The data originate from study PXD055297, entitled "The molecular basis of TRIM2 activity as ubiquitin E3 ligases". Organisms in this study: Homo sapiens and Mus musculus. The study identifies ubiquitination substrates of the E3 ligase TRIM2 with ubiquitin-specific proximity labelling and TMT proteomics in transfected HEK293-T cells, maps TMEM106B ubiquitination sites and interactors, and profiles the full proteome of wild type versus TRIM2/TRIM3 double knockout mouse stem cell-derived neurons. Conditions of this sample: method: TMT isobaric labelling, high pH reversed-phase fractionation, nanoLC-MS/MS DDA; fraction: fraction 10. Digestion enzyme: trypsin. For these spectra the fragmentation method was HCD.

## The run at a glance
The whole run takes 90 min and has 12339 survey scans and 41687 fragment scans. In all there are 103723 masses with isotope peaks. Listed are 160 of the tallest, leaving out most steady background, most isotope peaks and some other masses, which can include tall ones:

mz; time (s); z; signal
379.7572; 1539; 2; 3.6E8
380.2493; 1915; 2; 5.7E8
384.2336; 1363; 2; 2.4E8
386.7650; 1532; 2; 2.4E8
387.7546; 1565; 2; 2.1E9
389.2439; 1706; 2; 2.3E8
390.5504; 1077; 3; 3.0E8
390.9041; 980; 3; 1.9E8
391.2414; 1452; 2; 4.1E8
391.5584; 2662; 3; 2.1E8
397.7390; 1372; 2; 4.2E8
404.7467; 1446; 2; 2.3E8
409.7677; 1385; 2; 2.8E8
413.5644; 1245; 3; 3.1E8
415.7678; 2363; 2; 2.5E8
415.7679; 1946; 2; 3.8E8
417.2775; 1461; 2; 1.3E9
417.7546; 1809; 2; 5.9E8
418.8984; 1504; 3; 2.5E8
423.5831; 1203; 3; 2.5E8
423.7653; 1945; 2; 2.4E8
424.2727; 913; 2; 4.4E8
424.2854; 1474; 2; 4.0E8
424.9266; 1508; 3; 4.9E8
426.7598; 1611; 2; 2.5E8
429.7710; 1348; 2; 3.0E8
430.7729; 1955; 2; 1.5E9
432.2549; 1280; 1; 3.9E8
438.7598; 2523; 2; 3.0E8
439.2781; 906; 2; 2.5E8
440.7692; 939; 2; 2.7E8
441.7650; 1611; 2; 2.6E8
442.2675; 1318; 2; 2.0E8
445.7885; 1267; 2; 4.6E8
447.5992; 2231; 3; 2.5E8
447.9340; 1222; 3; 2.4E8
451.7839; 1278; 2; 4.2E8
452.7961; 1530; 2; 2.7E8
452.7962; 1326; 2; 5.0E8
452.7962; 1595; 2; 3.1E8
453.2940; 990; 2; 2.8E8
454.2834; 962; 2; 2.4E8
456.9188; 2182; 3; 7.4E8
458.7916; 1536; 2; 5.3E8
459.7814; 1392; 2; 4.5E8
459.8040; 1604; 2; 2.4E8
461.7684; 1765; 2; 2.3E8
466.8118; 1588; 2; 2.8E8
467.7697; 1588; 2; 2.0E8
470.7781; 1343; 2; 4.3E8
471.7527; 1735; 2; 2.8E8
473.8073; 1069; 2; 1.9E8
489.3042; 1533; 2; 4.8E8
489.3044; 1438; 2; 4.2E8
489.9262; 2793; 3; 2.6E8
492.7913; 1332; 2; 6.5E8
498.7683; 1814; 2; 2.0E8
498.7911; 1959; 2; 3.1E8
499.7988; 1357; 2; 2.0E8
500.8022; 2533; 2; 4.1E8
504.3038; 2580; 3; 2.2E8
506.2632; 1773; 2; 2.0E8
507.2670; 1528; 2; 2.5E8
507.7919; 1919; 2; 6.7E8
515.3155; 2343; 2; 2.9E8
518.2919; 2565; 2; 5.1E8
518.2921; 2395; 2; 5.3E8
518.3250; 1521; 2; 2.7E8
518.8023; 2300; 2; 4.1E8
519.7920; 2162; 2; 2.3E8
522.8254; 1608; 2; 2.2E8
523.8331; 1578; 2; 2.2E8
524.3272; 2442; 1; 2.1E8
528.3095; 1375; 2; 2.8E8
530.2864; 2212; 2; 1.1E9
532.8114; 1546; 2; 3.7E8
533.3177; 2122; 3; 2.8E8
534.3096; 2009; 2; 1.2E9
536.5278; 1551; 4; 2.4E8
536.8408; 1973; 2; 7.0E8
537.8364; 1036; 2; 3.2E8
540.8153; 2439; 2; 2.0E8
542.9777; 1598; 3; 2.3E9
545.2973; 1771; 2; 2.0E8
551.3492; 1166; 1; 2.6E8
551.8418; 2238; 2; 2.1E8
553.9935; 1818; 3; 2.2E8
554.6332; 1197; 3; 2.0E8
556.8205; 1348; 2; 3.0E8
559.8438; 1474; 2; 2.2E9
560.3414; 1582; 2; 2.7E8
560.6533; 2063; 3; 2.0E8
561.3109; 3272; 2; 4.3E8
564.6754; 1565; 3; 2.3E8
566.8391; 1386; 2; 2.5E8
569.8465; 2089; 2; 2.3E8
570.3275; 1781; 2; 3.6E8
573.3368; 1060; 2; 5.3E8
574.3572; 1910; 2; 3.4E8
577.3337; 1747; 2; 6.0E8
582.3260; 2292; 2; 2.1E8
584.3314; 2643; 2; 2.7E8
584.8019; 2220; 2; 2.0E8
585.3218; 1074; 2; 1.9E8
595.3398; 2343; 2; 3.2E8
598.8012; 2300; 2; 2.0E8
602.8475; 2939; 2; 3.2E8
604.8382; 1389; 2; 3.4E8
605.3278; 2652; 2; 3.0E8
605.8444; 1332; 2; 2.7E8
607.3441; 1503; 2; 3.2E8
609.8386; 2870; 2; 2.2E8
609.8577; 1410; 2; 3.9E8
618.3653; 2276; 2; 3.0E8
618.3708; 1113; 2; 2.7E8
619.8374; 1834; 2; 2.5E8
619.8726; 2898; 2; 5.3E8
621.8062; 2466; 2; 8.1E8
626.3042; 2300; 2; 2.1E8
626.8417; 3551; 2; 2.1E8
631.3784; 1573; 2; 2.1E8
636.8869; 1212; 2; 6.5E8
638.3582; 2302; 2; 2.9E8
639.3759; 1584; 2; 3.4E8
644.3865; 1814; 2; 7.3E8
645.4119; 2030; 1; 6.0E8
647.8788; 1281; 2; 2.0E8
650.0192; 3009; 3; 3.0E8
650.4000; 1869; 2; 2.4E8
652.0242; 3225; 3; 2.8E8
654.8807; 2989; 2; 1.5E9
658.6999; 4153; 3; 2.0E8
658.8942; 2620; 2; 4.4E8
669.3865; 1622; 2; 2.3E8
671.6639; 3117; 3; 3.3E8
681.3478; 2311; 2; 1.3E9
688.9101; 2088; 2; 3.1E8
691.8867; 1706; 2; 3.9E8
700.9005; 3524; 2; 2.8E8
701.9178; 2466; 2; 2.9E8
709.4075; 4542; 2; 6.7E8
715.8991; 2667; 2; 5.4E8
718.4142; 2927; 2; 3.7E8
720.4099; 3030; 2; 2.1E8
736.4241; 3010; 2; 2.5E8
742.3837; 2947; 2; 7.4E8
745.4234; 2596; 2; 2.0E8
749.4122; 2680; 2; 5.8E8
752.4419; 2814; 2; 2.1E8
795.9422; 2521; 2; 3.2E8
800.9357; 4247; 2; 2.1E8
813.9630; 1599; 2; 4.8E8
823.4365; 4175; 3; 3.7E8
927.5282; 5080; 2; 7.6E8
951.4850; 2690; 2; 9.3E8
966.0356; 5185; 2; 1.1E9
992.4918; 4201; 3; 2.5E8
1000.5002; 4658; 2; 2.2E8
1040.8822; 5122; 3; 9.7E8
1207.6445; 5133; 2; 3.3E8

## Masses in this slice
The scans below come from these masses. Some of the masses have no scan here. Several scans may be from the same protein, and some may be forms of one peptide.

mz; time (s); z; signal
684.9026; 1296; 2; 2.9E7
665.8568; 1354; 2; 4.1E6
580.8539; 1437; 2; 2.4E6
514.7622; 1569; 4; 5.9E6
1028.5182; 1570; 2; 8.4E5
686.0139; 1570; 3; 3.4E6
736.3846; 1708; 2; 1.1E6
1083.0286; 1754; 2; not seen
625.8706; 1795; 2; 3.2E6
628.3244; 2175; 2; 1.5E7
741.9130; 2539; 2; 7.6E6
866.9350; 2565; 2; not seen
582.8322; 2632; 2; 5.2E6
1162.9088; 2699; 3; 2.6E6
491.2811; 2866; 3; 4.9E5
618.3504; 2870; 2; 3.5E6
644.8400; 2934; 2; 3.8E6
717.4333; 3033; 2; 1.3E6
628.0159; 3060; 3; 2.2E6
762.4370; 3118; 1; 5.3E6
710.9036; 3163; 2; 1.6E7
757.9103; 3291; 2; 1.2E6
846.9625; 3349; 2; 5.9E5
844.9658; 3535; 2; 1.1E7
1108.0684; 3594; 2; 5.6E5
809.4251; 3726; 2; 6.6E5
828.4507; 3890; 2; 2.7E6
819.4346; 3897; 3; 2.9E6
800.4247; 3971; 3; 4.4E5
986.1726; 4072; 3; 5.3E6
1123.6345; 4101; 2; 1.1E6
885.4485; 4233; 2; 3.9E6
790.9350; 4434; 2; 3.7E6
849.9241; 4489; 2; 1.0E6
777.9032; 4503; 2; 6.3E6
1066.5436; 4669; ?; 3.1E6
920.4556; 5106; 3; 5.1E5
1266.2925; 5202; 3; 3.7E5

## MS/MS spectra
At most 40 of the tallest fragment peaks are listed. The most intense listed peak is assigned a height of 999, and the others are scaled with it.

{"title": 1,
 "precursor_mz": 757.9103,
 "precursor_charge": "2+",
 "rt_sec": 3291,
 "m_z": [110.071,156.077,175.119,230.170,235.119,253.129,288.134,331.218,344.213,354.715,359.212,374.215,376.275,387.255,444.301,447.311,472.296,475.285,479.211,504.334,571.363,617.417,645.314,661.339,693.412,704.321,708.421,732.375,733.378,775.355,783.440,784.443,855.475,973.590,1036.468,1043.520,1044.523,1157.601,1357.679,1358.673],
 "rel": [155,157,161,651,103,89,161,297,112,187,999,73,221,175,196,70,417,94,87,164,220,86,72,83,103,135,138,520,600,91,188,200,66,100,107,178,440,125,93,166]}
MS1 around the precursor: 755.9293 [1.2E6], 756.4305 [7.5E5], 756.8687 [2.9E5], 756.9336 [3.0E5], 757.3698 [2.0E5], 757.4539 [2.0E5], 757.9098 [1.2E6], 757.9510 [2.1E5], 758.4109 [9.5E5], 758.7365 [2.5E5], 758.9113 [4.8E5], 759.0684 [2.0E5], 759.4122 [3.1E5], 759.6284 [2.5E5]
Plausible peptides:
* (+229.16)-EIPVDAPW(+3.99)QAR (confidence 85%)
Fragment assignments: 175.119 (y1), 374.215 (y3), 661.339 (y5), 732.375 (y6), 1043.520 (y9), 359.212 (b1), 472.296 (b2), 783.440 (b5), 331.218 (a1), 444.301 (a2), 230.170 (tag ion)

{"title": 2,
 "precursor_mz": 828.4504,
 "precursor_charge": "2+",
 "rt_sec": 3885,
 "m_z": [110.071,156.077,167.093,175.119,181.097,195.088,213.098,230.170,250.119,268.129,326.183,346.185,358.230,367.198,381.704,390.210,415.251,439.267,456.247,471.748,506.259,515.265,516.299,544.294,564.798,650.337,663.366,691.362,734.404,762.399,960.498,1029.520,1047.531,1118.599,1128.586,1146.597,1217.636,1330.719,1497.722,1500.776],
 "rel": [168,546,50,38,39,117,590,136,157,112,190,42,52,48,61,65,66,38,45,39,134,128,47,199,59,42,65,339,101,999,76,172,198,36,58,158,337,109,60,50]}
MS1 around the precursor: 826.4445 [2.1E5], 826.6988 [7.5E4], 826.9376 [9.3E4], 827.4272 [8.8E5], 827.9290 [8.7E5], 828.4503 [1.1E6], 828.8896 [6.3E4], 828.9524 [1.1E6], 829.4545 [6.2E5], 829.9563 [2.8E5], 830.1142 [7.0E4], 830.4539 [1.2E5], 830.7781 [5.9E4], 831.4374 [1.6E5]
Plausible peptides:
* (+229.16)-GQEFAPTSVAIIGH (confidence 99%)
Fragment assignments: 156.077 (y1), 213.098 (y2), 326.183 (y3), 439.267 (y4), 415.251 (b2), 544.294 (b3), 691.362 (b4), 762.399 (b5), 960.498 (b7), 1047.531 (b8), 1146.597 (b9), 1217.636 (b10), 1330.719 (b11), 195.088 (y2-H2O), 1029.520 (b8-H2O), 1128.586 (b9-H2O), 516.299 (a3), 663.366 (a4), 734.404 (a5), 1118.599 (a9), 456.247 (int(PTSVA)), 110.071 (immonium H), 230.170 (tag ion)

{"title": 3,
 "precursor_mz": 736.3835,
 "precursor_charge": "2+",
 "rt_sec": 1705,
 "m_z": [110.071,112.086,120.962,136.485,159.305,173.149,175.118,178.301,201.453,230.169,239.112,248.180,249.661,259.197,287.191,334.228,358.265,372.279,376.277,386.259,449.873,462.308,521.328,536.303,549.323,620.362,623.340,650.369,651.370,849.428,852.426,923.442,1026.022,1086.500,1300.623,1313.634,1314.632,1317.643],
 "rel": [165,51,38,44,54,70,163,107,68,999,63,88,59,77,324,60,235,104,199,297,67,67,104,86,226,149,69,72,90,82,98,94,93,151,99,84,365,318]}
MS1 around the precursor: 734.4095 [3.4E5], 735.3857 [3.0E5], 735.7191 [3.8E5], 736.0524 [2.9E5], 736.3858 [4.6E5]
Plausible peptides:
* (+229.16)-GVYADGGSC(+57.02)K(+229.16) (confidence 99%)
Fragment assignments: 376.277 (y1), 536.303 (y2), 623.340 (y3), 923.442 (y7), 1086.500 (y8), 287.191 (b1), 386.259 (b2), 549.323 (b3), 620.362 (b4), 849.428 (b7), 259.197 (a1), 358.265 (a2), 521.328 (a3), 230.169 (tag ion)

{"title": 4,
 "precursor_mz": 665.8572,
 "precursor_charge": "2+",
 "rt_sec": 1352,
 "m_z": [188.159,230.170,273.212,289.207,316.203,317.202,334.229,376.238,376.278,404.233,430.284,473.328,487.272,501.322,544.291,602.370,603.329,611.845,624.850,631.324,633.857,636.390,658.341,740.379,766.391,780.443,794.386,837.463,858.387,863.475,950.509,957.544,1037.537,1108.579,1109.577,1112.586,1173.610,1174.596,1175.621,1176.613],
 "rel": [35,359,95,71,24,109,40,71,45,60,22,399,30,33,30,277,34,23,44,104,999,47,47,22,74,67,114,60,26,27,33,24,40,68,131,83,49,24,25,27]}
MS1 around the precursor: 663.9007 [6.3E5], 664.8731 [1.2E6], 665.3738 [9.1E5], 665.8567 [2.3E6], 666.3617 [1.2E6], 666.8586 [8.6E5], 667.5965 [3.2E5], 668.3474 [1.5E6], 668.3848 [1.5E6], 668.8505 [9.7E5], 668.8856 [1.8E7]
Plausible peptides:
* (+229.16)-SSM(+15.99)GSYPK(+229.16) (confidence 99%)
Fragment assignments: 376.278 (y1), 473.328 (y2), 636.390 (y3), 780.443 (y5), 317.202 (b1), 404.233 (b2), 858.387 (b6), 863.475 (y6-CH4SO), 950.509 (y7-CH4SO), 487.272 (b3-CH4SO), 544.291 (b4-CH4SO), 631.324 (b5-CH4SO), 794.386 (b6-CH4SO), 289.207 (a1), 376.238 (a2), 633.857 (precursor-CH4SO^2), 230.170 (tag ion)

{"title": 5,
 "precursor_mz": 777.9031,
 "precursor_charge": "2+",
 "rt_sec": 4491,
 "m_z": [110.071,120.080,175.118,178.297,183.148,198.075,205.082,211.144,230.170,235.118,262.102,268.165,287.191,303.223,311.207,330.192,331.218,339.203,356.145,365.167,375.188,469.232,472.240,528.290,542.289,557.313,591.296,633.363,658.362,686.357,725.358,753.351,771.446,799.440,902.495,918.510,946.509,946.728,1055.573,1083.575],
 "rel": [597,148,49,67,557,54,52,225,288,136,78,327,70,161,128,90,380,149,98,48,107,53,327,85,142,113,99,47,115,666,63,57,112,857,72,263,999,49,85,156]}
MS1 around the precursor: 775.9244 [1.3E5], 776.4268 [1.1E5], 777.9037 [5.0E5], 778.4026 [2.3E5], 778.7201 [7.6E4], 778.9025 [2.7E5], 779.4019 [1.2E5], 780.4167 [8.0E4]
Plausible peptides:
* (+229.16)-TPEELFHPLGAD (confidence 99%)
Fragment assignments: 205.082 (y2), 262.102 (y3), 375.188 (y4), 472.240 (y5), 331.218 (b1), 557.313 (b3), 686.357 (b4), 799.440 (b5), 946.509 (b6), 1083.575 (b7), 542.289 (b7^2), 303.223 (a1), 658.362 (a4), 771.446 (a5), 918.510 (a6), 1055.573 (a7), 183.148 (int(PL-CO)), 211.144 (int(PL)), 235.118 (int(HP)), 268.165 (int(PLG)), 339.203 (int(PLGA)), 356.145 (int(PEE)), 469.232 (int(PEEL)), 110.071 (immonium H), 120.080 (immonium F), 230.170 (tag ion)

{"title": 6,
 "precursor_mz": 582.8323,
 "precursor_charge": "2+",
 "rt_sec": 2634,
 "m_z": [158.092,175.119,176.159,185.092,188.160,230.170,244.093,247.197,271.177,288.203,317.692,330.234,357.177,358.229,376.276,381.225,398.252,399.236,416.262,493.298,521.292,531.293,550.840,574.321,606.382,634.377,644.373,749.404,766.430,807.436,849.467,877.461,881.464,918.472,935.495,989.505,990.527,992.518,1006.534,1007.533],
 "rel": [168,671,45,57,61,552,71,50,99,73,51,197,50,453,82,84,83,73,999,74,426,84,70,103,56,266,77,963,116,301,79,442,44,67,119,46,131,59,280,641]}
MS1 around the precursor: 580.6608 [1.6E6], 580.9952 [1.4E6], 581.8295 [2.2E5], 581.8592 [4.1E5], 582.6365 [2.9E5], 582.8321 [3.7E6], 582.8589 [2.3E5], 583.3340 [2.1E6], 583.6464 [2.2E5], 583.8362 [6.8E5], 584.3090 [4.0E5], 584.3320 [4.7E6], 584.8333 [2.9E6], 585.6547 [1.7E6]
Plausible peptides:
* (+229.16)-QYLDQIR (confidence 99%)
Fragment assignments: 175.119 (y1), 288.203 (y2), 416.262 (y3), 531.293 (y4), 644.373 (y5), 807.436 (y6), 358.229 (b1), 521.292 (b2), 634.377 (b3), 749.404 (b4), 877.461 (b5), 158.092 (y1-NH3), 271.177 (y2-NH3), 398.252 (y3-H2O), 399.236 (y3-NH3), 330.234 (a1), 493.298 (a2), 606.382 (a3), 849.467 (a5), 574.321 (precursor-NH3^2), 244.093 (int(DQ)), 357.177 (int(LDQ)), 230.170 (tag ion)

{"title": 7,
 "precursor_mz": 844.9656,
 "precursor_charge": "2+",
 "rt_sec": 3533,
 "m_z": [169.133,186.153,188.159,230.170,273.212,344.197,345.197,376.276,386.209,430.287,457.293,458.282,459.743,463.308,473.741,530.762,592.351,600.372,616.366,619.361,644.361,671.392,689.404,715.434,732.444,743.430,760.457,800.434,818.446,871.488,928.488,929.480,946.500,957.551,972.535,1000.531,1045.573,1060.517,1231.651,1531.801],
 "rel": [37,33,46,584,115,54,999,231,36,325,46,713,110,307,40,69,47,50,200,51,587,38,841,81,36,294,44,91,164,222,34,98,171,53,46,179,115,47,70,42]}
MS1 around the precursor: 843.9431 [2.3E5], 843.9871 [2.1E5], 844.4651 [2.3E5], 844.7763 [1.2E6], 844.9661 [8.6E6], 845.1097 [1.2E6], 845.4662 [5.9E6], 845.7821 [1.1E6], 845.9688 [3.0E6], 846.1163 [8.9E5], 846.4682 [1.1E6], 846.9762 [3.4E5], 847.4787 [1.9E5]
Plausible peptides:
* (+229.16)-DIWVQEPESK(+229.16) (confidence 99%)
Fragment assignments: 376.276 (y1), 463.308 (y2), 592.351 (y3), 689.404 (y4), 818.446 (y5), 946.500 (y6), 1045.573 (y7), 1231.651 (y8), 345.197 (b1), 458.282 (b2), 644.361 (b3), 743.430 (b4), 871.488 (b5), 1000.531 (b6), 671.392 (y4-H2O), 800.434 (y5-H2O), 928.488 (y6-H2O), 929.480 (y6-NH3), 430.287 (a2), 616.366 (a3), 715.434 (a4), 972.535 (a6), 230.170 (tag ion)

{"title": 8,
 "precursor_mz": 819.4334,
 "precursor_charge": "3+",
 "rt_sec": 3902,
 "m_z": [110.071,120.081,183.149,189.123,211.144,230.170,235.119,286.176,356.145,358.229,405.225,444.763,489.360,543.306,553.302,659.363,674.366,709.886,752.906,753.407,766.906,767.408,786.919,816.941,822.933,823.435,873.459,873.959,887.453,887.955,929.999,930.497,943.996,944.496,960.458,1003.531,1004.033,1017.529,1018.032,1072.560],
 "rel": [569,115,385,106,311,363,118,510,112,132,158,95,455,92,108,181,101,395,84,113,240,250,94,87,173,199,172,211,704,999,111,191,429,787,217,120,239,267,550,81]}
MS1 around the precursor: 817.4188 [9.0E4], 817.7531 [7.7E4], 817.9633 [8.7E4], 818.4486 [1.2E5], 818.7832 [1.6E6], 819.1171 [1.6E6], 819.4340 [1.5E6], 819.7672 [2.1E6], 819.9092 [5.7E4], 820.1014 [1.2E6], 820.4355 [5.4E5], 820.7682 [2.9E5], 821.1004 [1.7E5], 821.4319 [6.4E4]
Plausible peptides:
* (+229.16)-QGGASQSDK(+229.16)TPEELFHPLG (confidence 99%)
Fragment assignments: 189.123 (y2), 286.176 (y3), 358.229 (b1), 543.306 (b4), 960.458 (b8), 659.363 (b9^2), 709.886 (b10^2), 822.933 (b12^2), 887.453 (b13^2), 943.996 (b14^2), 1017.529 (b15^2), 405.225 (y4-H2O), 356.145 (int(PEE)), 110.071 (immonium H), 120.081 (immonium F), 230.170 (tag ion), 823.435 (b12^2 iso1), 887.955 (b13^2 iso1), 944.496 (b14^2 iso1), 1018.032 (b15^2 iso1)

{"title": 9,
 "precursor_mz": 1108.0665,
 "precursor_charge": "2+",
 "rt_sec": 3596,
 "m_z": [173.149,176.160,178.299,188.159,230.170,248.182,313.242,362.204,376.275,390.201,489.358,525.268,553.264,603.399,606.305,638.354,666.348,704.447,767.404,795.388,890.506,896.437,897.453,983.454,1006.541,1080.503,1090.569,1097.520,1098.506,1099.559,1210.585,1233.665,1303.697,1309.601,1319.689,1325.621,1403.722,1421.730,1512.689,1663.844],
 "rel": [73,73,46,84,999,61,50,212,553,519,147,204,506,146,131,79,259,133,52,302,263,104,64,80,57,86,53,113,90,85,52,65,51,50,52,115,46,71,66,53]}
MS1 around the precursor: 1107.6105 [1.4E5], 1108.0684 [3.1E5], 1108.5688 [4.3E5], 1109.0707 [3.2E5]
Plausible peptides:
* (+229.16)-C(+57.02)YIETSNLDGETNLK(+229.16) (confidence 99%)
Fragment assignments: 376.275 (y1), 489.358 (y2), 603.399 (y3), 704.447 (y4), 890.506 (y6), 1319.689 (y10), 390.201 (b1), 553.264 (b2), 666.348 (b3), 795.388 (b4), 896.437 (b5), 983.454 (b6), 1097.520 (b7), 1210.585 (b8), 1325.621 (b9), 1403.722 (y11-NH3), 1080.503 (b7-NH3), 362.204 (a1), 525.268 (a2), 638.354 (a3), 1099.559 (precursor-NH3^2), 230.170 (tag ion)

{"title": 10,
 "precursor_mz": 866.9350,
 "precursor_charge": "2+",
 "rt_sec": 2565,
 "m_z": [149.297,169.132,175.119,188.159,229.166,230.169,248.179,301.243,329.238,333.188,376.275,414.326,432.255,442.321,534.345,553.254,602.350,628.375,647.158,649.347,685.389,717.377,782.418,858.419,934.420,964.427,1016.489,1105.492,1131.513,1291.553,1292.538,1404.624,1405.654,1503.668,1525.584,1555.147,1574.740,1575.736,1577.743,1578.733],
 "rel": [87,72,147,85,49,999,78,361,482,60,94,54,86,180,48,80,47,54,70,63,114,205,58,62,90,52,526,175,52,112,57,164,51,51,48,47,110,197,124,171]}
Plausible peptides:
* (+229.16)-VIC(+57.02)DGC(+57.02)NGPVVGTR (confidence 99%)
Fragment assignments: 175.119 (y1), 333.188 (y3), 432.255 (y4), 628.375 (y6), 685.389 (y7), 1016.489 (y10), 1131.513 (y11), 1291.553 (y12), 1404.624 (y13), 329.238 (b1), 442.321 (b2), 602.350 (b3), 717.377 (b4), 934.420 (b6), 1105.492 (b8), 782.418 (y8-NH3), 301.243 (a1), 414.326 (a2), 858.419 (precursor-NH3^2), 230.169 (tag ion)

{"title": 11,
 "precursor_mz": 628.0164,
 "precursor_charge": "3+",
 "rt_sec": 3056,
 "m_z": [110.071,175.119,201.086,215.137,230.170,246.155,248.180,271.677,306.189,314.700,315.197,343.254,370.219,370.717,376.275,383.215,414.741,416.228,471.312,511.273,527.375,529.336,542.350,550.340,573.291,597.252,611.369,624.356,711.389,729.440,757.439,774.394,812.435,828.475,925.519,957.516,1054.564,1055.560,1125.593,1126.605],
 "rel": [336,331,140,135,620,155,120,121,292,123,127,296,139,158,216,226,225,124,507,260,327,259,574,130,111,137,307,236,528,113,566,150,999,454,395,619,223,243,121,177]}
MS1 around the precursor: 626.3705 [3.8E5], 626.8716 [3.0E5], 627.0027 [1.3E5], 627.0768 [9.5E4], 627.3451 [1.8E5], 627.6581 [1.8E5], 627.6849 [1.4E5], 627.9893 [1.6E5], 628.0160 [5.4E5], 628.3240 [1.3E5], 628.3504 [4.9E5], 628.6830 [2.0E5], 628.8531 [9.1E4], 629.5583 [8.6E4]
Plausible peptides:
* (+229.16)-LQASQAEITSLQHAR (confidence 99%)
Fragment assignments: 175.119 (y1), 246.155 (y2), 383.215 (y3), 511.273 (y4), 624.356 (y5), 711.389 (y6), 812.435 (y7), 925.519 (y8), 1054.564 (y9), 1125.593 (y10), 343.254 (b1), 471.312 (b2), 542.350 (b3), 757.439 (b5), 828.475 (b6), 957.516 (b7), 611.369 (b4-H2O), 729.440 (a5), 201.086 (int(AE)), 215.137 (int(IT)), 110.071 (immonium H), 230.170 (tag ion), 1055.560 (y9 iso1)

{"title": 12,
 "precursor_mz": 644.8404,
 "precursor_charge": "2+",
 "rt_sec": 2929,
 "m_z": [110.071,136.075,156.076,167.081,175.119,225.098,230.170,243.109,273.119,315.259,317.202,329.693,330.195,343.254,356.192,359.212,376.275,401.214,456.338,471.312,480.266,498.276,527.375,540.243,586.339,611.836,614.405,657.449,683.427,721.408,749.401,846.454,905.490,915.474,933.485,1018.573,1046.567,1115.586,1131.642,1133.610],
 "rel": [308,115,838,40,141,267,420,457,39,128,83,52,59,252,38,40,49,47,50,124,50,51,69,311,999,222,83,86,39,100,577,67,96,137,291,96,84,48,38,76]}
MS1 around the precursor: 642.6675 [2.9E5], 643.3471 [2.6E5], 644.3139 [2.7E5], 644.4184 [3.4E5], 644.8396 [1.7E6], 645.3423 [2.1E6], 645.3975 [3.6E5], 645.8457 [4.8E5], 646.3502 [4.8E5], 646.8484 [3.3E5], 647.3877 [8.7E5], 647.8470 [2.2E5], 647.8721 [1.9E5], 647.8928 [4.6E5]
Plausible peptides:
* (+229.16)-LQDYPSLSH (confidence 99%)
Fragment assignments: 156.076 (y1), 243.109 (y2), 356.192 (y3), 343.254 (b1), 471.312 (b2), 586.339 (b3), 749.401 (b4), 846.454 (b5), 933.485 (b6), 1046.567 (b7), 1133.610 (b8), 225.098 (y2-H2O), 915.474 (b6-H2O), 1115.586 (b8-H2O), 315.259 (a1), 721.408 (a4), 905.490 (a6), 1018.573 (a7), 110.071 (immonium H), 136.075 (immonium Y), 230.170 (tag ion)

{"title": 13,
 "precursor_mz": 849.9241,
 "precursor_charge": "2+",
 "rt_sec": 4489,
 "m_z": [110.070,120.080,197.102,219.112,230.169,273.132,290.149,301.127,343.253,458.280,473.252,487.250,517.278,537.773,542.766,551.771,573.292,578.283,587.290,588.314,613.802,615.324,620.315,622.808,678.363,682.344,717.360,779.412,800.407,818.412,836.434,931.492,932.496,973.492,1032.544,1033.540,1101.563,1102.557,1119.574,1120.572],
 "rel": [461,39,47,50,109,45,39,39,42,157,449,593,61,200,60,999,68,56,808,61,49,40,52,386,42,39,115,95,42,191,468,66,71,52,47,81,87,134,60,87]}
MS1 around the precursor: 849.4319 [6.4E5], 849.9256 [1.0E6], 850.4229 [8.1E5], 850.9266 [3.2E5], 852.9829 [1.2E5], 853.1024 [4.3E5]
Plausible peptides:
* (+229.16)-IDYGTGHEAAFAAF (confidence 90%)
Fragment assignments: 343.253 (b1), 458.280 (b2), 678.363 (b4), 779.412 (b5), 836.434 (b6), 973.492 (b7), 487.250 (b7^2), 551.771 (b8^2), 587.290 (b9^2), 622.808 (b10^2), 219.112 (y2-H2O), 290.149 (y3-H2O), 542.766 (b8-H2O^2), 578.283 (b9-H2O^2), 613.802 (b10-H2O^2), 110.070 (immonium H), 120.080 (immonium F), 230.169 (tag ion)

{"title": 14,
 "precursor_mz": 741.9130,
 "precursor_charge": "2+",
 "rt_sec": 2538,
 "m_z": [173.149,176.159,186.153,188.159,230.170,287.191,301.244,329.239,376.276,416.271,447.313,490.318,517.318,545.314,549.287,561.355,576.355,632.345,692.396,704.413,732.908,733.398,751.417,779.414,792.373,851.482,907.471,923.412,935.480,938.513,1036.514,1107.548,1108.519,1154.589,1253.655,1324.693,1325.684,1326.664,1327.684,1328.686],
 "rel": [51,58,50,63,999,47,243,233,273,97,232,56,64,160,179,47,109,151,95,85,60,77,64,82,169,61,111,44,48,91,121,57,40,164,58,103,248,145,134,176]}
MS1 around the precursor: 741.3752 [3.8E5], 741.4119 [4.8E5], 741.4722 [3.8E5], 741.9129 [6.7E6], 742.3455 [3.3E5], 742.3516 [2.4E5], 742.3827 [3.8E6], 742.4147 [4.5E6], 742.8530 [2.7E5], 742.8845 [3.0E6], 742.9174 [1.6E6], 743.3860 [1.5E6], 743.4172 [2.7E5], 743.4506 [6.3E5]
Plausible peptides:
* (+229.16)-VSESFQEAK(+229.16) (confidence 99%)
Fragment assignments: 376.276 (y1), 447.313 (y2), 576.355 (y3), 704.413 (y4), 851.482 (y5), 938.513 (y6), 1154.589 (y8), 329.239 (b1), 416.271 (b2), 545.314 (b3), 632.345 (b4), 779.414 (b5), 907.471 (b6), 1036.514 (b7), 1107.548 (b8), 301.244 (a1), 517.318 (a3), 751.417 (a5), 732.908 (precursor-H2O^2), 733.398 (precursor-NH3^2), 230.170 (tag ion)

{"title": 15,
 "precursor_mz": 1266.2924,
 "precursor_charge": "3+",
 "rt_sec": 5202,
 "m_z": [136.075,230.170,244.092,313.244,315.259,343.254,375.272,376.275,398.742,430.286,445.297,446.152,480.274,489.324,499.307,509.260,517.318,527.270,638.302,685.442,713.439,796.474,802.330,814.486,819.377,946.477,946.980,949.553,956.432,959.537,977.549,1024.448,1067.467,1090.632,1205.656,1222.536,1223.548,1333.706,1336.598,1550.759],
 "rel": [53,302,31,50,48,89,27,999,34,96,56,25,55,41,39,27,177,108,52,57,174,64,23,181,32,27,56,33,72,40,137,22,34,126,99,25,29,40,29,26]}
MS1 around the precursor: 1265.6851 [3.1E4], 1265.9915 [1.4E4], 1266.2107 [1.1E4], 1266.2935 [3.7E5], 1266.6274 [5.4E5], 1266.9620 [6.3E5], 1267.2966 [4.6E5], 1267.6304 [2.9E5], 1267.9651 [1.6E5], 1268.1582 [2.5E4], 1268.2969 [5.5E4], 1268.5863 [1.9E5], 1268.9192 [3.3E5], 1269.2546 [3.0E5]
Plausible peptides:
* (+229.16)-LSSPVTYIDQTDDNIIIETLNHEHYEC(+47.98)K(+229.16) (confidence 90%)
Fragment assignments: 376.275 (y1), 527.270 (y2), 819.377 (y4), 956.432 (y5), 1222.536 (y7), 343.254 (b1), 430.286 (b2), 517.318 (b3), 713.439 (b5), 814.486 (b6), 977.549 (b7), 1090.632 (b8), 1205.656 (b9), 509.260 (y2-H2O), 638.302 (y3-H2O), 1067.467 (y6-H2O), 499.307 (b3-H2O), 796.474 (b6-H2O), 959.537 (b7-H2O), 315.259 (a1), 489.324 (a3), 685.442 (a5), 949.553 (a7), 244.092 (int(DQ)), 446.152 (int(TDDN)), 136.075 (immonium Y), 230.170 (tag ion), 1223.548 (y7 iso1)

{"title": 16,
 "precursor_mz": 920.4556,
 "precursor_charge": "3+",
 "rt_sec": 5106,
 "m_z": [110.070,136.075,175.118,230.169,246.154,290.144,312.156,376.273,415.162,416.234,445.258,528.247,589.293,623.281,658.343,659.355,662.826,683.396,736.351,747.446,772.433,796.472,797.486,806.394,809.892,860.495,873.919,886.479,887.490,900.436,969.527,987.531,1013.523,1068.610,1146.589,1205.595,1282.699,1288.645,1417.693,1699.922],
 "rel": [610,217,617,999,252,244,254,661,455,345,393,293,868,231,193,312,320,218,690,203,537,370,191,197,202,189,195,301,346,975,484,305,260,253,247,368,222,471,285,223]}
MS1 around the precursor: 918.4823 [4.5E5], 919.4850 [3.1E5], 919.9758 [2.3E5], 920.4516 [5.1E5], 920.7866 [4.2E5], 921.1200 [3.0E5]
Plausible peptides:
* (+229.16)-ADVGSIGGTMSHEFQLPVDIGEDR (confidence 99%)
Fragment assignments: 175.118 (y1), 290.144 (y2), 589.293 (y5), 900.436 (y8), 1013.523 (y9), 1288.645 (y11), 1417.693 (y12), 416.234 (b2), 659.355 (b5), 772.433 (b6), 886.479 (b8), 987.531 (b9), 1205.595 (b11), 736.351 (b13^2), 809.892 (b14^2), 873.919 (b15^2), 969.527 (b9-H2O), 662.826 (b12-H2O^2), 312.156 (int(PVD)), 110.070 (immonium H), 230.169 (tag ion)

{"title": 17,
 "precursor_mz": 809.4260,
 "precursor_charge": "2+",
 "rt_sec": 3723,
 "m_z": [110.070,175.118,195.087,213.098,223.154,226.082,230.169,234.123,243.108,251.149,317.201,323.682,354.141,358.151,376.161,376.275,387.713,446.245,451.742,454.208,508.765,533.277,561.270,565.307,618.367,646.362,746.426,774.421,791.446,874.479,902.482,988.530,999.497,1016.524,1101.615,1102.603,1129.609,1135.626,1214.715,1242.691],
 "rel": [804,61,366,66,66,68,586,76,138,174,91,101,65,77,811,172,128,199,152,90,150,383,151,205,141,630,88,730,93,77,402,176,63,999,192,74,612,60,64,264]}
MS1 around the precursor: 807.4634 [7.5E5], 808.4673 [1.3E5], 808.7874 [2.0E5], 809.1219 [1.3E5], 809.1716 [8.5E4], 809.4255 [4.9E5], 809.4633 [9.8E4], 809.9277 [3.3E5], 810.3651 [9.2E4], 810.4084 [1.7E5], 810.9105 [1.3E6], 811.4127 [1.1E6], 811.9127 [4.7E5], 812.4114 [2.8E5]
Plausible peptides:
* (+229.16)-SESLQQNLLHGY (confidence 99%)
Fragment assignments: 376.161 (y3), 317.201 (b1), 446.245 (b2), 533.277 (b3), 646.362 (b4), 774.421 (b5), 902.482 (b6), 1016.524 (b7), 1129.609 (b8), 1242.691 (b9), 358.151 (y3-H2O), 999.497 (b7-NH3), 618.367 (a4), 746.426 (a5), 874.479 (a6), 988.530 (a7), 1101.615 (a8), 195.087 (int(HG)), 223.154 (int(LH-CO)), 243.108 (int(QN)), 251.149 (int(LH)), 110.070 (immonium H), 230.169 (tag ion)

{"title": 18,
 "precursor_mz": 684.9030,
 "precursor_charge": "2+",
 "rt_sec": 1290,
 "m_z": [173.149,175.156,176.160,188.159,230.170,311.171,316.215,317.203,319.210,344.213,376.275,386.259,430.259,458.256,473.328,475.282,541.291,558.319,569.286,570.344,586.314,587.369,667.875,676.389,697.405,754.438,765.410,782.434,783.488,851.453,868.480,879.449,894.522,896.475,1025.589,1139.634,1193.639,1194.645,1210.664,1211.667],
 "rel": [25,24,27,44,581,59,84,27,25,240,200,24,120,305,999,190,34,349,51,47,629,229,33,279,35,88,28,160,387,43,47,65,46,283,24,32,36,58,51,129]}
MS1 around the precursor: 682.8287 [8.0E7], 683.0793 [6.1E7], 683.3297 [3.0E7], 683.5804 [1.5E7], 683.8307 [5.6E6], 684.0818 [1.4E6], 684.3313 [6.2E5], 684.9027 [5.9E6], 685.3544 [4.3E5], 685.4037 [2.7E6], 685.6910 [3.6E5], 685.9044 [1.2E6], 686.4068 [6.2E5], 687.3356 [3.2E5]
Plausible peptides:
* (+229.16)-NNQPVNPK(+229.16) (confidence 99%)
Fragment assignments: 376.275 (y1), 473.328 (y2), 587.369 (y3), 783.488 (y5), 1025.589 (y7), 344.213 (b1), 458.256 (b2), 586.314 (b3), 782.434 (b5), 896.475 (b6), 570.344 (y3-NH3), 894.522 (y6-NH3), 569.286 (b3-NH3), 765.410 (b5-NH3), 879.449 (b6-NH3), 316.215 (a1), 430.259 (a2), 558.319 (a3), 754.438 (a5), 868.480 (a6), 676.389 (precursor-NH3^2), 311.171 (int(PVN)), 230.170 (tag ion)

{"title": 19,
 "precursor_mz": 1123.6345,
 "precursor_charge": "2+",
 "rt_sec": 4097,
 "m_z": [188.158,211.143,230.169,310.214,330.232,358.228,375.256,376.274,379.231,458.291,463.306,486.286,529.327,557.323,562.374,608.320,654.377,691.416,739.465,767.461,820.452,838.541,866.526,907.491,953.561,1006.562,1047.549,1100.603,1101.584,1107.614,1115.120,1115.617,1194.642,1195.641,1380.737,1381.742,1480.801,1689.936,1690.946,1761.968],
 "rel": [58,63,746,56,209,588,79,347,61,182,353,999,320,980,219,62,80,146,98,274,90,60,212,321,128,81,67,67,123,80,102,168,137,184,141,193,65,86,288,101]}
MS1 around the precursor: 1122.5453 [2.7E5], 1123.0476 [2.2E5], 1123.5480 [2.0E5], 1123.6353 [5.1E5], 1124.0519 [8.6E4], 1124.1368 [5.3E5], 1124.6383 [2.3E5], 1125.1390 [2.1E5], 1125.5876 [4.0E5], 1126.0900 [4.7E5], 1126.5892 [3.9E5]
Plausible peptides:
* (+229.16)-QQAPLVSVSTVSEEVSK(+229.16) (confidence 99%)
Fragment assignments: 376.274 (y1), 463.306 (y2), 562.374 (y3), 691.416 (y4), 820.452 (y5), 907.491 (y6), 1006.562 (y7), 1107.614 (y8), 1194.642 (y9), 1380.737 (y11), 1689.936 (y14), 358.228 (b1), 486.286 (b2), 557.323 (b3), 654.377 (b4), 767.461 (b5), 866.526 (b6), 953.561 (b7), 330.232 (a1), 458.291 (a2), 529.327 (a3), 739.465 (a5), 1115.120 (precursor-NH3^2), 211.143 (int(PL)), 310.214 (int(PLV)), 230.169 (tag ion), 1115.617 (precursor-NH3^2 iso1), 1195.641 (y9 iso1), 1381.742 (y11 iso1)

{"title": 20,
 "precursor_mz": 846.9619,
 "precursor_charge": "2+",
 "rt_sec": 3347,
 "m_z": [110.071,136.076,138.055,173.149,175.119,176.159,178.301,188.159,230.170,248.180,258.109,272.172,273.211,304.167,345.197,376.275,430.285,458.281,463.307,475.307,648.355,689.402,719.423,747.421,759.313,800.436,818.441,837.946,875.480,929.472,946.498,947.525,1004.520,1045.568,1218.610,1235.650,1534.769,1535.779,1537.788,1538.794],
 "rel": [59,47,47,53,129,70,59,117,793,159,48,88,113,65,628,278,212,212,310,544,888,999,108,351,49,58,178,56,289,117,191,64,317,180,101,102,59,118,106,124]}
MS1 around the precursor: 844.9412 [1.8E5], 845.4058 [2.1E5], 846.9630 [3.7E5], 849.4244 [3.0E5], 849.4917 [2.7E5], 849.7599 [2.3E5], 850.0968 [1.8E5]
Compared with scan 7, the neutral mass is about 3.99 Da heavier. The peaks in common include that scan's b1, b2, y1, y2, y4, y5, y6 and y7. Shifted by that mass: scan 7's b3 to 648.355, b4 to 747.421, b5 to 875.480, b6 to 1004.520, y8 to 1235.650.
Plausible peptides:
* (+229.16)-DIW(+3.99)VQEPESK(+229.16) (confidence 90%)
Fragment assignments: 376.275 (y1), 463.307 (y2), 689.402 (y4), 818.441 (y5), 946.498 (y6), 1045.568 (y7), 1235.650 (y8), 345.197 (b1), 458.281 (b2), 648.355 (b3), 747.421 (b4), 875.480 (b5), 1004.520 (b6), 800.436 (y5-H2O), 929.472 (y6-NH3), 1218.610 (y8-NH3), 430.285 (a2), 719.423 (a4), 837.946 (precursor-H2O^2), 258.109 (int(QE)), 304.167 (int(IW(+3.99))), 230.170 (tag ion)

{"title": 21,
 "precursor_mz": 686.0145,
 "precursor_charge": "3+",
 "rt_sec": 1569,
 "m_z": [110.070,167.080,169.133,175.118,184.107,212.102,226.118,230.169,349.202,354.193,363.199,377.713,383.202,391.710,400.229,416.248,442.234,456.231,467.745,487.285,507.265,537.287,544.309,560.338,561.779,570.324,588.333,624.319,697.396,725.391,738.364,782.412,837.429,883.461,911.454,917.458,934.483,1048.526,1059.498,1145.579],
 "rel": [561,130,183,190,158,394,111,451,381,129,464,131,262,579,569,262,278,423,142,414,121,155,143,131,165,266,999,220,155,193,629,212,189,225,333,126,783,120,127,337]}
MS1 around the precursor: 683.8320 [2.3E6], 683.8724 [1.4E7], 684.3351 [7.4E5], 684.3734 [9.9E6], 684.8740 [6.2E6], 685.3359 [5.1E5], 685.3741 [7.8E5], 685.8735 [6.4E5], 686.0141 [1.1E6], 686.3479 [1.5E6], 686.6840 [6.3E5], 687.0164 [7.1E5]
Plausible peptides:
* (+229.16)-WATHGEPNPVNSHPQR (confidence 99%)
Fragment assignments: 175.118 (y1), 400.229 (y3), 537.287 (y4), 624.319 (y5), 738.364 (y6), 837.429 (y7), 934.483 (y8), 467.745 (y8^2), 1048.526 (y9), 1145.579 (y10), 416.248 (b1), 487.285 (b2), 588.333 (b3), 725.391 (b4), 363.199 (b4^2), 782.412 (b5), 391.710 (b5^2), 911.454 (b6), 456.231 (b6^2), 561.779 (b8^2), 383.202 (y3-NH3), 917.458 (y8-NH3), 570.324 (b3-H2O), 354.193 (b4-H2O^2), 560.338 (a3), 697.396 (a4), 883.461 (a6), 184.107 (int(PN-CO)), 212.102 (int(PN)), 226.118 (int(PQ)), 110.070 (immonium H), 230.169 (tag ion)

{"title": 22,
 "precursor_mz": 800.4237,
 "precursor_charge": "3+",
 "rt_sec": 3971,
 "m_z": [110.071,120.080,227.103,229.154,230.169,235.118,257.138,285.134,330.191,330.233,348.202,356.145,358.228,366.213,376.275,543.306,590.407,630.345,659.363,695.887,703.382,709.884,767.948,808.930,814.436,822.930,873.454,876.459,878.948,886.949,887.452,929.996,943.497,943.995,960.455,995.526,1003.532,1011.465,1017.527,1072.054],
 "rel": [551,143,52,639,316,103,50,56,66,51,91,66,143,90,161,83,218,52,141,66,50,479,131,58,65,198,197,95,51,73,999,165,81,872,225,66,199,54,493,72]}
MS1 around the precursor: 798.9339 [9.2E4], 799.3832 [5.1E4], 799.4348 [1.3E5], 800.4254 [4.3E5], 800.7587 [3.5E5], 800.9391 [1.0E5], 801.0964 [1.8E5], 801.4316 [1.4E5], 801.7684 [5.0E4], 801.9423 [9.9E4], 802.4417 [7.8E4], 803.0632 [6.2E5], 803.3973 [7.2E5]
Compared with scan 8, the neutral mass is about 57.03 Da lighter. Recurring here: scan 8's b4, b8, b9^2, b10^2, b12^2, b13^2, b14^2 and b15^2. Shifted by that mass: that scan's y3 to 229.154 (y2 here).
Plausible peptides:
* (+229.16)-QGGASQSDK(+229.16)TPEELFHPL (confidence 99%)
Fragment assignments: 229.154 (y2), 366.213 (y3), 358.228 (b1), 543.306 (b4), 630.345 (b5), 960.455 (b8), 659.363 (b9^2), 709.884 (b10^2), 822.930 (b12^2), 887.452 (b13^2), 943.995 (b14^2), 1017.527 (b15^2), 348.202 (y3-H2O), 876.459 (y13-H2O^2), 878.948 (b13-NH3^2), 330.233 (a1), 227.103 (int(PE)), 235.118 (int(HP)), 257.138 (int(FH-CO)), 285.134 (int(FH)), 356.145 (int(PEE)), 110.071 (immonium H), 120.080 (immonium F), 230.169 (tag ion)

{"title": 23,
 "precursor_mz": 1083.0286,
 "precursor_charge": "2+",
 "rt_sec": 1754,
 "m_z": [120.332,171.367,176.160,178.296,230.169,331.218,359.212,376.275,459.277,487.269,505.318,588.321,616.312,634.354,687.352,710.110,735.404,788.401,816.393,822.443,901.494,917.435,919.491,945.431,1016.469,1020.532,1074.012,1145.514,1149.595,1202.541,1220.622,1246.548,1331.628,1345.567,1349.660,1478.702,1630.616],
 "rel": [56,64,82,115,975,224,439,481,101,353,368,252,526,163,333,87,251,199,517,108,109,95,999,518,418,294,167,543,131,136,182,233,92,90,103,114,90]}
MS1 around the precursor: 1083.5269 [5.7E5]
Plausible peptides:
* (+229.16)-EQEAEEAETPSTEEK(+229.16) (confidence 99%)
Fragment assignments: 376.275 (y1), 505.318 (y2), 634.354 (y3), 735.404 (y4), 822.443 (y5), 919.491 (y6), 1020.532 (y7), 1149.595 (y8), 1220.622 (y9), 1349.660 (y10), 1478.702 (y11), 359.212 (b1), 487.269 (b2), 616.312 (b3), 687.352 (b4), 816.393 (b5), 945.431 (b6), 1016.469 (b7), 1145.514 (b8), 1246.548 (b9), 901.494 (y6-H2O), 331.218 (a1), 459.277 (a2), 588.321 (a3), 788.401 (a5), 917.435 (a6), 1074.012 (precursor-H2O^2), 230.169 (tag ion)

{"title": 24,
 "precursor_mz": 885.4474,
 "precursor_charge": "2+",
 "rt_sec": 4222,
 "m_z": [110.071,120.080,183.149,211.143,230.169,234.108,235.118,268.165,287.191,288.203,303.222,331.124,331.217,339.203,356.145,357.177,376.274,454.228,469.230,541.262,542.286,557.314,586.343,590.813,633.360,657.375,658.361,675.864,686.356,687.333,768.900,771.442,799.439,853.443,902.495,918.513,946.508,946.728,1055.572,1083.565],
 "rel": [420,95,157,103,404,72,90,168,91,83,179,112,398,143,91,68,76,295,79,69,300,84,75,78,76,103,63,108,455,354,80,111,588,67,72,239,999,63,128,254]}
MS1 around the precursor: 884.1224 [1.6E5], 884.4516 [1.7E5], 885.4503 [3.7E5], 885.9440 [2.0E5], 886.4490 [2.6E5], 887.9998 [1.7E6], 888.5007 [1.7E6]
Relative to scan 5, this peptide measures about 215.09 Da heavier. Shared peaks include that scan's b1, b3, b4, b5, b6, b7 and b7^2. Moved by the same mass: that scan's y5 to 687.333 (y7 here).
Plausible peptides:
* (+229.16)-TPEELFHPLGADSQ (confidence 99%)
Fragment assignments: 234.108 (y2), 687.333 (y7), 331.217 (b1), 557.314 (b3), 686.356 (b4), 799.439 (b5), 946.508 (b6), 1083.565 (b7), 542.286 (b7^2), 590.813 (b8^2), 675.864 (b10^2), 768.900 (b12^2), 331.124 (y3-H2O), 303.222 (a1), 658.361 (a4), 771.442 (a5), 918.513 (a6), 1055.572 (a7), 183.149 (int(PL-CO)), 211.143 (int(PL)), 235.118 (int(HP)), 268.165 (int(PLG)), 339.203 (int(PLGA)), 356.145 (int(PEE)), 357.177 (int(LGAD)), 454.228 (int(PLGAD)), 469.230 (int(PEEL)), 541.262 (int(PLGADS)), 110.071 (immonium H), 120.080 (immonium F), 230.169 (tag ion)

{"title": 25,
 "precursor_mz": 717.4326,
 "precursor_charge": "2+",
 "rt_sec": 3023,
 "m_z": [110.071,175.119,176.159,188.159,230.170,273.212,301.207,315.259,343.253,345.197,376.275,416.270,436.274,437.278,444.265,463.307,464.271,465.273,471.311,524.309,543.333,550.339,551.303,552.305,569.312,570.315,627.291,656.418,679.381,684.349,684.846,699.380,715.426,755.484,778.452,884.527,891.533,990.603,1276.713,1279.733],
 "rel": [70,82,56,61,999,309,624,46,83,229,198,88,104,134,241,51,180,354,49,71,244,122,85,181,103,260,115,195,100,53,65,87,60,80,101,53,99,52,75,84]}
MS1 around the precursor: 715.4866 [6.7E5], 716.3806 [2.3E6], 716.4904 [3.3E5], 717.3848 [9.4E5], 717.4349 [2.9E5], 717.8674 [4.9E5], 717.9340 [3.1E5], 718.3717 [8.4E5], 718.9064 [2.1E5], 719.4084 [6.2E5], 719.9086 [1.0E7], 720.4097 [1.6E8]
Plausible peptides:
* (+229.16)-DVVIVESSK(+229.16) (confidence 99%)
Fragment assignments: 376.275 (y1), 463.307 (y2), 550.339 (y3), 679.381 (y4), 778.452 (y5), 891.533 (y6), 990.603 (y7), 345.197 (b1), 444.265 (b2), 543.333 (b3), 656.418 (b4), 755.484 (b5), 884.527 (b6), 416.270 (a2), 230.170 (tag ion)

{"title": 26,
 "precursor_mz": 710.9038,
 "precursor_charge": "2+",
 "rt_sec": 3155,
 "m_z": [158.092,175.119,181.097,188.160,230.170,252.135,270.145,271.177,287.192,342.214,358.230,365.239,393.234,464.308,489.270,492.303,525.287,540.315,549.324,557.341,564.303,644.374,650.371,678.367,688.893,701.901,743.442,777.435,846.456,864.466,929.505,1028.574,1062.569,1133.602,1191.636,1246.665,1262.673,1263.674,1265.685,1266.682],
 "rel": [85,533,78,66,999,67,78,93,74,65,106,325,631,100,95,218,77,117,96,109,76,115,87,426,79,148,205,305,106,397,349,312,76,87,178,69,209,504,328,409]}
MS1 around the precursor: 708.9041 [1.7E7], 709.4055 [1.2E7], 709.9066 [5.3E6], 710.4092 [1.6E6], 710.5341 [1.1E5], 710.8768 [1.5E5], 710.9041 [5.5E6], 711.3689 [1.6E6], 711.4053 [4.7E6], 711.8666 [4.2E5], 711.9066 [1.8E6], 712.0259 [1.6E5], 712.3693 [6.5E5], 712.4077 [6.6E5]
Plausible peptides:
* (+229.16)-YVGEVSPTALR (confidence 99%)
Fragment assignments: 175.119 (y1), 557.341 (y5), 644.374 (y6), 743.442 (y7), 929.505 (y9), 1028.574 (y10), 393.234 (b1), 492.303 (b2), 549.324 (b3), 678.367 (b4), 777.435 (b5), 864.466 (b6), 1062.569 (b8), 1133.602 (b9), 158.092 (y1-NH3), 271.177 (y2-NH3), 342.214 (y3-NH3), 540.315 (y5-NH3), 846.456 (b6-H2O), 365.239 (a1), 464.308 (a2), 650.371 (a4), 701.901 (precursor-H2O^2), 252.135 (int(PTA-H2O)), 270.145 (int(PTA)), 230.170 (tag ion)

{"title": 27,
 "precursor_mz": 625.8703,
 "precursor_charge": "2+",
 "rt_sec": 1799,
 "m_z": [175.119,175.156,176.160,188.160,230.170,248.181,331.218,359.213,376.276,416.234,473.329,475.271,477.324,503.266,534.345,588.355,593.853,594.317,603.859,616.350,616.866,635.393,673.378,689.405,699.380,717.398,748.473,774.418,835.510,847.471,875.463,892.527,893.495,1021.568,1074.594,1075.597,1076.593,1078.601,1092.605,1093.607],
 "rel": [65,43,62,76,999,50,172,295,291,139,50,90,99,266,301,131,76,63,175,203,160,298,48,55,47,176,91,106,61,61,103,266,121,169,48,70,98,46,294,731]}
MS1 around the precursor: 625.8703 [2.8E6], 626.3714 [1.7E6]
Plausible peptides:
* (+229.16)-EGSLTGTK(+229.16) (confidence 99%)
Fragment assignments: 376.276 (y1), 477.324 (y2), 534.345 (y3), 635.393 (y4), 748.473 (y5), 835.510 (y6), 892.527 (y7), 359.213 (b1), 416.234 (b2), 503.266 (b3), 616.350 (b4), 717.398 (b5), 774.418 (b6), 875.463 (b7), 331.218 (a1), 475.271 (a3), 588.355 (a4), 689.405 (a5), 847.471 (a7), 616.866 (precursor-H2O^2), 230.170 (tag ion)

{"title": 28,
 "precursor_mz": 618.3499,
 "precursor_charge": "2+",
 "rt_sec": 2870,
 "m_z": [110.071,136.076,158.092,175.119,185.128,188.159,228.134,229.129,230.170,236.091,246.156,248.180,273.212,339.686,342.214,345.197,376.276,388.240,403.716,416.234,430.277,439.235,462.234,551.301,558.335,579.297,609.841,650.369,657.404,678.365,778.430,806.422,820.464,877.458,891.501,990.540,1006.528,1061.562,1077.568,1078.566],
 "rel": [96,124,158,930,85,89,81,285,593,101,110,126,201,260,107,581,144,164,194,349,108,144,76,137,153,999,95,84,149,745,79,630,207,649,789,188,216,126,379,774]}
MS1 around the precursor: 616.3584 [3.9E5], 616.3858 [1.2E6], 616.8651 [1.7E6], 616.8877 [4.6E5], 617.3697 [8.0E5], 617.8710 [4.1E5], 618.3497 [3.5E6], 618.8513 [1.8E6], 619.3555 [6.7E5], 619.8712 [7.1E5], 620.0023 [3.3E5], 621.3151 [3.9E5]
Plausible peptides:
* (+229.16)-DAYVQALAR (confidence 99%)
Fragment assignments: 175.119 (y1), 246.156 (y2), 430.277 (y4), 558.335 (y5), 657.404 (y6), 820.464 (y7), 891.501 (y8), 345.197 (b1), 416.234 (b2), 579.297 (b3), 678.365 (b4), 806.422 (b5), 877.458 (b6), 990.540 (b7), 158.092 (y1-NH3), 229.129 (y2-NH3), 342.214 (y3-NH3), 388.240 (a2), 551.301 (a3), 650.369 (a4), 778.430 (a5), 609.841 (precursor-NH3^2), 185.128 (int(AL)), 228.134 (int(VQ)), 462.234 (int(AYVQ)), 136.076 (immonium Y), 230.170 (tag ion)

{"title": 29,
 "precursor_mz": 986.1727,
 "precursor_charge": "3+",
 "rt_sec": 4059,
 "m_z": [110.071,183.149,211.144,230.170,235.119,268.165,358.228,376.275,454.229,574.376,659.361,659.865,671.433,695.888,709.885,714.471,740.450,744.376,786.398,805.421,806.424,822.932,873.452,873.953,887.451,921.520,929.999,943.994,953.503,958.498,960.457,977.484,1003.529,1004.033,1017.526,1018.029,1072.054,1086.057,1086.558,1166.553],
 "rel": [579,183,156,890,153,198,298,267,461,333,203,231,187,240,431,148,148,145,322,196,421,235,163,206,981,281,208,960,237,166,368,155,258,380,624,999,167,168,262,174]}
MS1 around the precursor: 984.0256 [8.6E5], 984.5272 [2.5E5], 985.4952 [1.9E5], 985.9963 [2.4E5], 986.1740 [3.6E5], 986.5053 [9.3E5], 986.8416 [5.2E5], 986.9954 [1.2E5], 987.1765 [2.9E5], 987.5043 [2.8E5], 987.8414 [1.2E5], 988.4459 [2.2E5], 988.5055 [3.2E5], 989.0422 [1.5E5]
Relative to scan 8, the neutral mass is about 500.22 Da heavier. The peaks in common include that scan's b1, b8, b9^2, b10^2, b12^2, b13^2, b14^2 and b15^2. Shifted by that mass: that scan's y3 to 786.398 (y8 here).
Plausible peptides:
* (+229.16)-QGGASQSDK(+229.16)TPEELFHPLGADSQV (confidence 90%)
Fragment assignments: 786.398 (y8), 358.228 (b1), 960.457 (b8), 659.361 (b9^2), 709.885 (b10^2), 822.932 (b12^2), 887.451 (b13^2), 943.994 (b14^2), 1017.526 (b15^2), 1086.057 (b16^2), 268.165 (int(PLG)), 454.229 (int(PLGAD)), 110.071 (immonium H), 230.170 (tag ion), 659.865 (b9^2 iso1), 1018.029 (b15^2 iso1), 1086.558 (b16^2 iso1)

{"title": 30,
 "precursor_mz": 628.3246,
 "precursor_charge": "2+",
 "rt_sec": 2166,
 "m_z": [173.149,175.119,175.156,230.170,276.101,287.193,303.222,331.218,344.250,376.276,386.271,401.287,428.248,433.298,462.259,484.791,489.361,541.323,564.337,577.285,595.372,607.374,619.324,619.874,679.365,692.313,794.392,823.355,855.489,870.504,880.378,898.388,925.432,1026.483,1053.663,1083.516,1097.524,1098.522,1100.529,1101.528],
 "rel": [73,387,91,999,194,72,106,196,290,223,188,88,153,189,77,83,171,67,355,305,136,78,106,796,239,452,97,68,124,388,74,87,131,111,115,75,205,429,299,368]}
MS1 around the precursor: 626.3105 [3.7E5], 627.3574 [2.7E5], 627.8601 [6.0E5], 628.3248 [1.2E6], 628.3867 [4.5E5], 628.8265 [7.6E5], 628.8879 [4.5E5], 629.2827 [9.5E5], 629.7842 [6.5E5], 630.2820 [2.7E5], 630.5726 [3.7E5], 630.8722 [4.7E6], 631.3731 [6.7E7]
Plausible peptides:
* (+229.16)-TMDDMGK(+229.16) (confidence 99%)
Fragment assignments: 376.276 (y1), 433.298 (y2), 564.337 (y3), 679.365 (y4), 794.392 (y5), 925.432 (y6), 331.218 (b1), 462.259 (b2), 577.285 (b3), 692.313 (b4), 823.355 (b5), 880.378 (b6), 303.222 (a1), 619.324 (precursor-H2O^2), 230.170 (tag ion)

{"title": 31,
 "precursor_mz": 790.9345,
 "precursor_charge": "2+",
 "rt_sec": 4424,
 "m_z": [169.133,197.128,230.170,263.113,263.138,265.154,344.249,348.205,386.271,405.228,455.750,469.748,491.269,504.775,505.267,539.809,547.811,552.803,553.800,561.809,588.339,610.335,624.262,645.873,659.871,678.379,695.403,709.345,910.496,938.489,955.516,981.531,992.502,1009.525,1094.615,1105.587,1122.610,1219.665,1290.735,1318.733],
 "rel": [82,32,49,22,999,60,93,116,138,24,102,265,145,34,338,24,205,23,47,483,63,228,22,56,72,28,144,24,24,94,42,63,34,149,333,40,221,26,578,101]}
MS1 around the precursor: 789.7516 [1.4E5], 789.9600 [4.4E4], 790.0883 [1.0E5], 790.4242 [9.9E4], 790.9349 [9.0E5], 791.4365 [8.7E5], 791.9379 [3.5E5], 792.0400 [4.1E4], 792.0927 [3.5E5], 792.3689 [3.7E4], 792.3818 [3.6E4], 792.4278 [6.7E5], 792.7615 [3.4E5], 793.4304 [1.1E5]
Plausible peptides:
* (+229.16)-RPPDNEALPVPF (confidence 99%)
Fragment assignments: 263.138 (y2), 386.271 (b1), 695.403 (b4), 938.489 (b6), 469.748 (b6^2), 1009.525 (b7), 505.267 (b7^2), 1122.610 (b8), 561.809 (b8^2), 1219.665 (b9), 610.335 (b9^2), 1318.733 (b10), 659.871 (b10^2), 678.379 (b4-NH3), 992.502 (b7-NH3), 1105.587 (b8-NH3), 552.803 (b8-H2O^2), 910.496 (a6), 981.531 (a7), 1094.615 (a8), 1290.735 (a10), 169.133 (int(PV-CO)), 197.128 (int(PV)), 624.262 (int(PPDNEA)), 230.170 (tag ion)

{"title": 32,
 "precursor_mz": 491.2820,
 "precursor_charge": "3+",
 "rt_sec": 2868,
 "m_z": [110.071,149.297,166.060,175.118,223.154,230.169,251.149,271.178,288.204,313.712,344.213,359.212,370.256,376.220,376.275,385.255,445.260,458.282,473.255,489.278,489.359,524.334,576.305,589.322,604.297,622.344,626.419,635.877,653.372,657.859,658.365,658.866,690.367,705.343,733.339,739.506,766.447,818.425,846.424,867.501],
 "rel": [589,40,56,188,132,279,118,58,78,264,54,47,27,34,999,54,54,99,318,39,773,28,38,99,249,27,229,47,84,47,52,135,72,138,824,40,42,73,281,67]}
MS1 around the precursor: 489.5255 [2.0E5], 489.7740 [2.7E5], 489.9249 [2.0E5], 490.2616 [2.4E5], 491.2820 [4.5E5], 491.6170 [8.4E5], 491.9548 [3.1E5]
Plausible peptides:
* (+229.16)-NEMEIHIK(+229.16) (confidence 99%)
Fragment assignments: 376.275 (y1), 489.359 (y2), 626.419 (y3), 313.712 (y3^2), 739.506 (y4), 370.256 (y4^2), 344.213 (b1), 473.255 (b2), 604.297 (b3), 733.339 (b4), 846.424 (b5), 445.260 (a2), 576.305 (a3), 705.343 (a4), 818.425 (a5), 223.154 (int(IH-CO)), 251.149 (int(IH)), 110.071 (immonium H), 230.169 (tag ion)

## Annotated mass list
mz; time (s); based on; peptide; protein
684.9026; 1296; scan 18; (+229.16)-NNQPVNPK(+229.16); Pgap1
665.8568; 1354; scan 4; (+229.16)-SSM(+15.99)GSYPK(+229.16); Tfam
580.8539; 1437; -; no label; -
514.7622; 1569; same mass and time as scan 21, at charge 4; (+229.16)-WATHGEPNPVNSHPQR; Gfpt1
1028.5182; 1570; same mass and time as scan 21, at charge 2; (+229.16)-WATHGEPNPVNSHPQR; Gfpt1
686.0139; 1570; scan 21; (+229.16)-WATHGEPNPVNSHPQR; Gfpt1
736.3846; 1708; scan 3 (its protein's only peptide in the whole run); (+229.16)-GVYADGGSC(+57.02)K(+229.16); Zcchc9 (rests on one peptide)
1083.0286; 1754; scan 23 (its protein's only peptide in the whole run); (+229.16)-EQEAEEAETPSTEEK(+229.16); Dcps (rests on one peptide)
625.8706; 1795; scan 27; (+229.16)-EGSLTGTK(+229.16); Arfgef1
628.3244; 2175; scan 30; (+229.16)-TMDDMGK(+229.16); Maoa
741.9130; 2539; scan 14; (+229.16)-VSESFQEAK(+229.16); Tfam
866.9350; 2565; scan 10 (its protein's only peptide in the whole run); (+229.16)-VIC(+57.02)DGC(+57.02)NGPVVGTR; Sqstm1 (rests on one peptide)
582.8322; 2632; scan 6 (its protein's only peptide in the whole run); (+229.16)-QYLDQIR; Hdac3 (rests on one peptide)
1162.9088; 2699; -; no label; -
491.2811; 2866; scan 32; (+229.16)-NEMEIHIK(+229.16); Trpm7
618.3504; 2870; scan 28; (+229.16)-DAYVQALAR; Arfgef1 (or a close relative)
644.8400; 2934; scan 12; (+229.16)-LQDYPSLSH; Pgap1
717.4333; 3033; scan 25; (+229.16)-DVVIVESSK(+229.16); Chaf1a
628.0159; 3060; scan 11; (+229.16)-LQASQAEITSLQHAR; Golga3
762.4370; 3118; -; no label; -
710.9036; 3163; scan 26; (+229.16)-YVGEVSPTALR; Slc2a1
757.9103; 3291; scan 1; (+229.16)-EIPVDAPW(+3.99)QAR; Maoa
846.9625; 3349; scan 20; (+229.16)-DIW(+3.99)VQEPESK(+229.16); Maoa
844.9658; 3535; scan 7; (+229.16)-DIWVQEPESK(+229.16); Maoa
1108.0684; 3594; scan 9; (+229.16)-C(+57.02)YIETSNLDGETNLK(+229.16); Atp8a1
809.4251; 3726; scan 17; (+229.16)-SESLQQNLLHGY; Atp8a1
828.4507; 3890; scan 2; (+229.16)-GQEFAPTSVAIIGH; Pgap1
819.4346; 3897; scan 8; (+229.16)-QGGASQSDK(+229.16)TPEELFHPLG; Slc2a1
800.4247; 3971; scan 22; (+229.16)-QGGASQSDK(+229.16)TPEELFHPL; Slc2a1
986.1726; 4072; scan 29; (+229.16)-QGGASQSDK(+229.16)TPEELFHPLGADSQV; Slc2a1
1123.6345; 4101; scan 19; (+229.16)-QQAPLVSVSTVSEEVSK(+229.16); Arfgef1
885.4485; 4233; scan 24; (+229.16)-TPEELFHPLGADSQ; Slc2a1
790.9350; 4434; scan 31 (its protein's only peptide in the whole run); (+229.16)-RPPDNEALPVPF; Pigt (rests on one peptide)
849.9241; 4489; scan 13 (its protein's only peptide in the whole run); (+229.16)-IDYGTGHEAAFAAF; Ptpa (rests on one peptide)
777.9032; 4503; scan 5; (+229.16)-TPEELFHPLGAD; Slc2a1
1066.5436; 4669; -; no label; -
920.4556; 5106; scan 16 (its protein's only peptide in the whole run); (+229.16)-ADVGSIGGTMSHEFQLPVDIGEDR; Pars2 (rests on one peptide)
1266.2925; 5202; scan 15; (+229.16)-LSSPVTYIDQTDDNIIIETLNHEHYEC(+47.98)K(+229.16); Maoa

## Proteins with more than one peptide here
- Scans 1, 7, 15, 20 and 30: 4 peptides of Amine oxidase [flavin-containing] A (Maoa, Q64133). These scans cover residues 130-147, 240-267 and 470-479 of its 526 residues.
- Scans 2, 12 and 18: 3 peptides of GPI inositol-deacylase (Pgap1, Q3UUQ7). These scans cover residues 160-173, 430-438 and 775-782 of its 922 residues.
- Scans 4 and 14: 2 peptides of Transcription factor A, mitochondrial (Tfam, P40630). These scans cover residues 43-50 and 165-173 of its 243 residues.
- Scans 5, 8, 22, 24, 26 and 29: 6 peptides of Solute carrier family 2, facilitated glucose transporter member 1 (Slc2a1, P17809). These scans cover residues 143-153 and 469-492 of its 492 residues.
- Scans 9 and 17: 2 peptides of Phospholipid-transporting ATPase IA (Atp8a1, P70704). These scans cover residues 181-195 and 1124-1135 of its 1164 residues.
- Scans 19, 27 and 28: 3 peptides of Brefeldin A-inhibited guanine nucleotide-exchange protein 1 (Arfgef1, G3X9K3). These scans cover residues 994-1002, 1074-1081 and 1582-1598 of its 1846 residues. 1 of the peptides could also come from a close relative.